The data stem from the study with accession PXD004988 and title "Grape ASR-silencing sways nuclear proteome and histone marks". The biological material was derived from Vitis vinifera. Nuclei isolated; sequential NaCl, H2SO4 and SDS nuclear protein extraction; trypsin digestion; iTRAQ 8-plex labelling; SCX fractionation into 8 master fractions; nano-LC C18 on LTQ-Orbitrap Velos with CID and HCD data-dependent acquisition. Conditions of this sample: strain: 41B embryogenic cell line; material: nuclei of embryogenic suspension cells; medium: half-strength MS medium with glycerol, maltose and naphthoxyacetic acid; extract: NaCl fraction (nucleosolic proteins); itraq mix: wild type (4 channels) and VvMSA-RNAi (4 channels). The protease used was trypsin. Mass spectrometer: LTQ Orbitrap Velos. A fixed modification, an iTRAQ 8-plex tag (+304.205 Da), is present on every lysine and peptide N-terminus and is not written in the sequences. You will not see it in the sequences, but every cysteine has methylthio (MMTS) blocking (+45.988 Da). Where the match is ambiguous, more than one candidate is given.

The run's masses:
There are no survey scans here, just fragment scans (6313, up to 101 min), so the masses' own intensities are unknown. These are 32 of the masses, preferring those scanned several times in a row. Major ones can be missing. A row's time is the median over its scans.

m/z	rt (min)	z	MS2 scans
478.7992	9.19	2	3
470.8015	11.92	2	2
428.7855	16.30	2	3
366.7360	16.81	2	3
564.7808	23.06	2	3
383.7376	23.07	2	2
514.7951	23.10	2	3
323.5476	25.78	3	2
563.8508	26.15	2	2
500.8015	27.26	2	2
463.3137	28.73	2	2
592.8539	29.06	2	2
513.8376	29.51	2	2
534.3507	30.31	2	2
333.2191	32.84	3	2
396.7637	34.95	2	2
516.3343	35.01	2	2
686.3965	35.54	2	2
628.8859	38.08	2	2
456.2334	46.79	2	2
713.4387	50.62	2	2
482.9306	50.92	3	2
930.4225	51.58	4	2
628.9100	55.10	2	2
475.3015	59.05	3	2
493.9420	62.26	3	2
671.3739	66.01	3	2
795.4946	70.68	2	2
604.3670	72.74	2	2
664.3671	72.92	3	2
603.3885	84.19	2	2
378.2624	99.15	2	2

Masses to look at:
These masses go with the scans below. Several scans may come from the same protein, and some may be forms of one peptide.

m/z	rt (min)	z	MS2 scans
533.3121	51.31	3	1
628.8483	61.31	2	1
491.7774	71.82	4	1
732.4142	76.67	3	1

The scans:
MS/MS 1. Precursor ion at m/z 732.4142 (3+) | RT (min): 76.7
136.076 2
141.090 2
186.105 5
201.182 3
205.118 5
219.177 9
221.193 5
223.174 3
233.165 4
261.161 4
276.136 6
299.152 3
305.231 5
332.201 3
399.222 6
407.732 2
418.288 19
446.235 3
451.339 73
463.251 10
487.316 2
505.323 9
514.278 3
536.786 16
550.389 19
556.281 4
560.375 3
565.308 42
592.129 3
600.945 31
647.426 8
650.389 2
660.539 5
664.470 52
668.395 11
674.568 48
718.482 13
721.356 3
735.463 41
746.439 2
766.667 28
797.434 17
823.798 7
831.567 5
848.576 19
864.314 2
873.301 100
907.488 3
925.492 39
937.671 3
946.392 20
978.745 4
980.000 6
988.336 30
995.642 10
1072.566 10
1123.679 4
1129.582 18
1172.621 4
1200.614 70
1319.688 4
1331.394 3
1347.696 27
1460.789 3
Identified fragments:
136.08 → imm(Y)
276.14 → int. FGA
332.20 → int. AFL
418.29 → b1
446.24 → int. FLAN
487.32 → b2-H2O
505.32 → b2
550.39 → y2
650.39 → b3-H2O
668.40 → b3
735.46 → y4
797.43 → b4
907.49 → b5-H2O
925.49 → b5
995.64 → y6
1072.57 → b6
1123.68 → y8
1129.58 → b7
1172.62 → a8
1200.61 → b8
1319.69 → a9
1347.70 → b9
1460.79 → b10
Putative peptide: LSYEQFGAFLANVK
Probability correct: 99%
Source protein: non-specific serine/threonine protein kinase (RBK2_3, A0A438KLD3)

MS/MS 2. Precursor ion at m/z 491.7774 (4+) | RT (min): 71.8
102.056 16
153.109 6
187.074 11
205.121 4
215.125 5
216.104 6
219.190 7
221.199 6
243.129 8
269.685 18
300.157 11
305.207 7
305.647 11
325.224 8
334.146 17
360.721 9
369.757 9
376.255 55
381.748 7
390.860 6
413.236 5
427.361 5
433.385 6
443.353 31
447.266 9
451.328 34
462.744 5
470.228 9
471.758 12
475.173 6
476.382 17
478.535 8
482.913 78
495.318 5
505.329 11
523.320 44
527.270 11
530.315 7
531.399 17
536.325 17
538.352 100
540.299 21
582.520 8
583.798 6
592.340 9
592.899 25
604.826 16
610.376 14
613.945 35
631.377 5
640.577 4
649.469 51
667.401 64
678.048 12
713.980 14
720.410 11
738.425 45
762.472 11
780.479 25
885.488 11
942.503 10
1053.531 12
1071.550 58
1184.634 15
Identified fragments:
102.06 → imm(E)
187.07 → int. GE
216.10 → int. SQ
269.69 → y2(2+)
300.16 → int. GEI
334.15 → int. FGE
376.26 → b1
381.75 → y4-H2O(2+)
413.24 → int. GEIL
451.33 → y1
495.32 → a2
523.32 → b2
538.35 → y2
592.34 → b3-H2O
667.40 → y3
720.41 → b4-H2O
738.43 → b4
762.47 → y4-H2O
780.48 → y4
885.49 → b5
942.50 → b6
1053.53 → b7-H2O
1071.55 → b7
1184.63 → b8
Putative peptide: AFSQFGEILESK
Probability correct: 99%
Source protein: RRM domain-containing protein (VitviT2T_003349, A0ABY9BLY9)

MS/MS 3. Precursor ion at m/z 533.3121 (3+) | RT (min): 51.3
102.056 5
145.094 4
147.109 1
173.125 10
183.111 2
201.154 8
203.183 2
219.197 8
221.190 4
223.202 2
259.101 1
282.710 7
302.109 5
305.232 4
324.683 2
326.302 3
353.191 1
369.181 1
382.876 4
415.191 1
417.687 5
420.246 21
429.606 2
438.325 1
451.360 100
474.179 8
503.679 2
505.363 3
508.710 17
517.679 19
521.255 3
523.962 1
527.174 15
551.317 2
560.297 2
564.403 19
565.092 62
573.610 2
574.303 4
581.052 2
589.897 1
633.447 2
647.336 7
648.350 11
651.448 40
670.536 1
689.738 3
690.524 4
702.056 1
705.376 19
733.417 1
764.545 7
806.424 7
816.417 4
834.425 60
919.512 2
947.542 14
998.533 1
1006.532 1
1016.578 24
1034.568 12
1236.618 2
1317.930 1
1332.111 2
Identified fragments:
102.06 → imm(E)
282.71 → y2(2+)
415.19 → int. LN(deam)GE
420.25 → b1
564.40 → y2
633.45 → y3-H2O
648.35 → b3
651.45 → y3
705.38 → b4
764.55 → y4
806.42 → a5
816.42 → b5-H2O
834.43 → b5
919.51 → a6
947.54 → b6
1034.57 → b7
Putative peptide: DLN(deam)GELSIK
Probability correct: 98%
Source protein: Tudor domain-containing protein (VitviT2T_016856, A0ABY9CST8)

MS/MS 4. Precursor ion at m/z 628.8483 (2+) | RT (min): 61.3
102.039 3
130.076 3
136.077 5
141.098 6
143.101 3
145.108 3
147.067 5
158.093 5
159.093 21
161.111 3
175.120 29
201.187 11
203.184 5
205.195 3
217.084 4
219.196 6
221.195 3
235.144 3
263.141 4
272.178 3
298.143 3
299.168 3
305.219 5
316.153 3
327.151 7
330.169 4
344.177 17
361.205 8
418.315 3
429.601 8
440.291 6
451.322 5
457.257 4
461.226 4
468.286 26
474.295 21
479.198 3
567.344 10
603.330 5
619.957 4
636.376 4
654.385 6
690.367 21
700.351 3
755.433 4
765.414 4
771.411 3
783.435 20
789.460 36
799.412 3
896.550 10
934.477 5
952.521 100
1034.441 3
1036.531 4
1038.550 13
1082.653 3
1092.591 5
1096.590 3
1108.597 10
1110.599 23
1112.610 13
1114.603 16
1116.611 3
Identified fragments:
136.08 → imm(Y)
158.09 → y1-NH3
159.09 → imm(W)
175.12 → y1
298.14 → int. VSE-H2O
305.22 → intact tag
316.15 → int. VSE
330.17 → int. SEL
344.18 → y2-NH3
361.21 → y2
440.29 → a1
457.26 → y3-NH3
468.29 → b1
474.30 → y3
567.34 → b2
603.33 → y4
636.38 → b3-H2O
654.39 → b3
690.37 → y5
755.43 → a4
765.41 → b4-H2O
771.41 → y6-H2O
783.44 → b4
789.46 → y6
896.55 → b5
Putative peptide: YVSELWR
Probability correct: 99%
Source protein: Ribosomal protein L15 (RPL15_0, A0A438K356)

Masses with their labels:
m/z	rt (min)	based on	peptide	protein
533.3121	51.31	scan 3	DLN(deam)GELSIK	Tudor domain-containing protein (A0ABY9CST8)
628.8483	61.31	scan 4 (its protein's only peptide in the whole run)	YVSELWR	Ribosomal protein L15 (A0A438K356) (rests on one peptide)
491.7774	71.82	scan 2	AFSQFGEILESK	RRM domain-containing protein (A0ABY9BLY9)
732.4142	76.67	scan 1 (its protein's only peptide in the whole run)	LSYEQFGAFLANVK	non-specific serine/threonine protein kinase (A0A438KLD3) (rests on one peptide)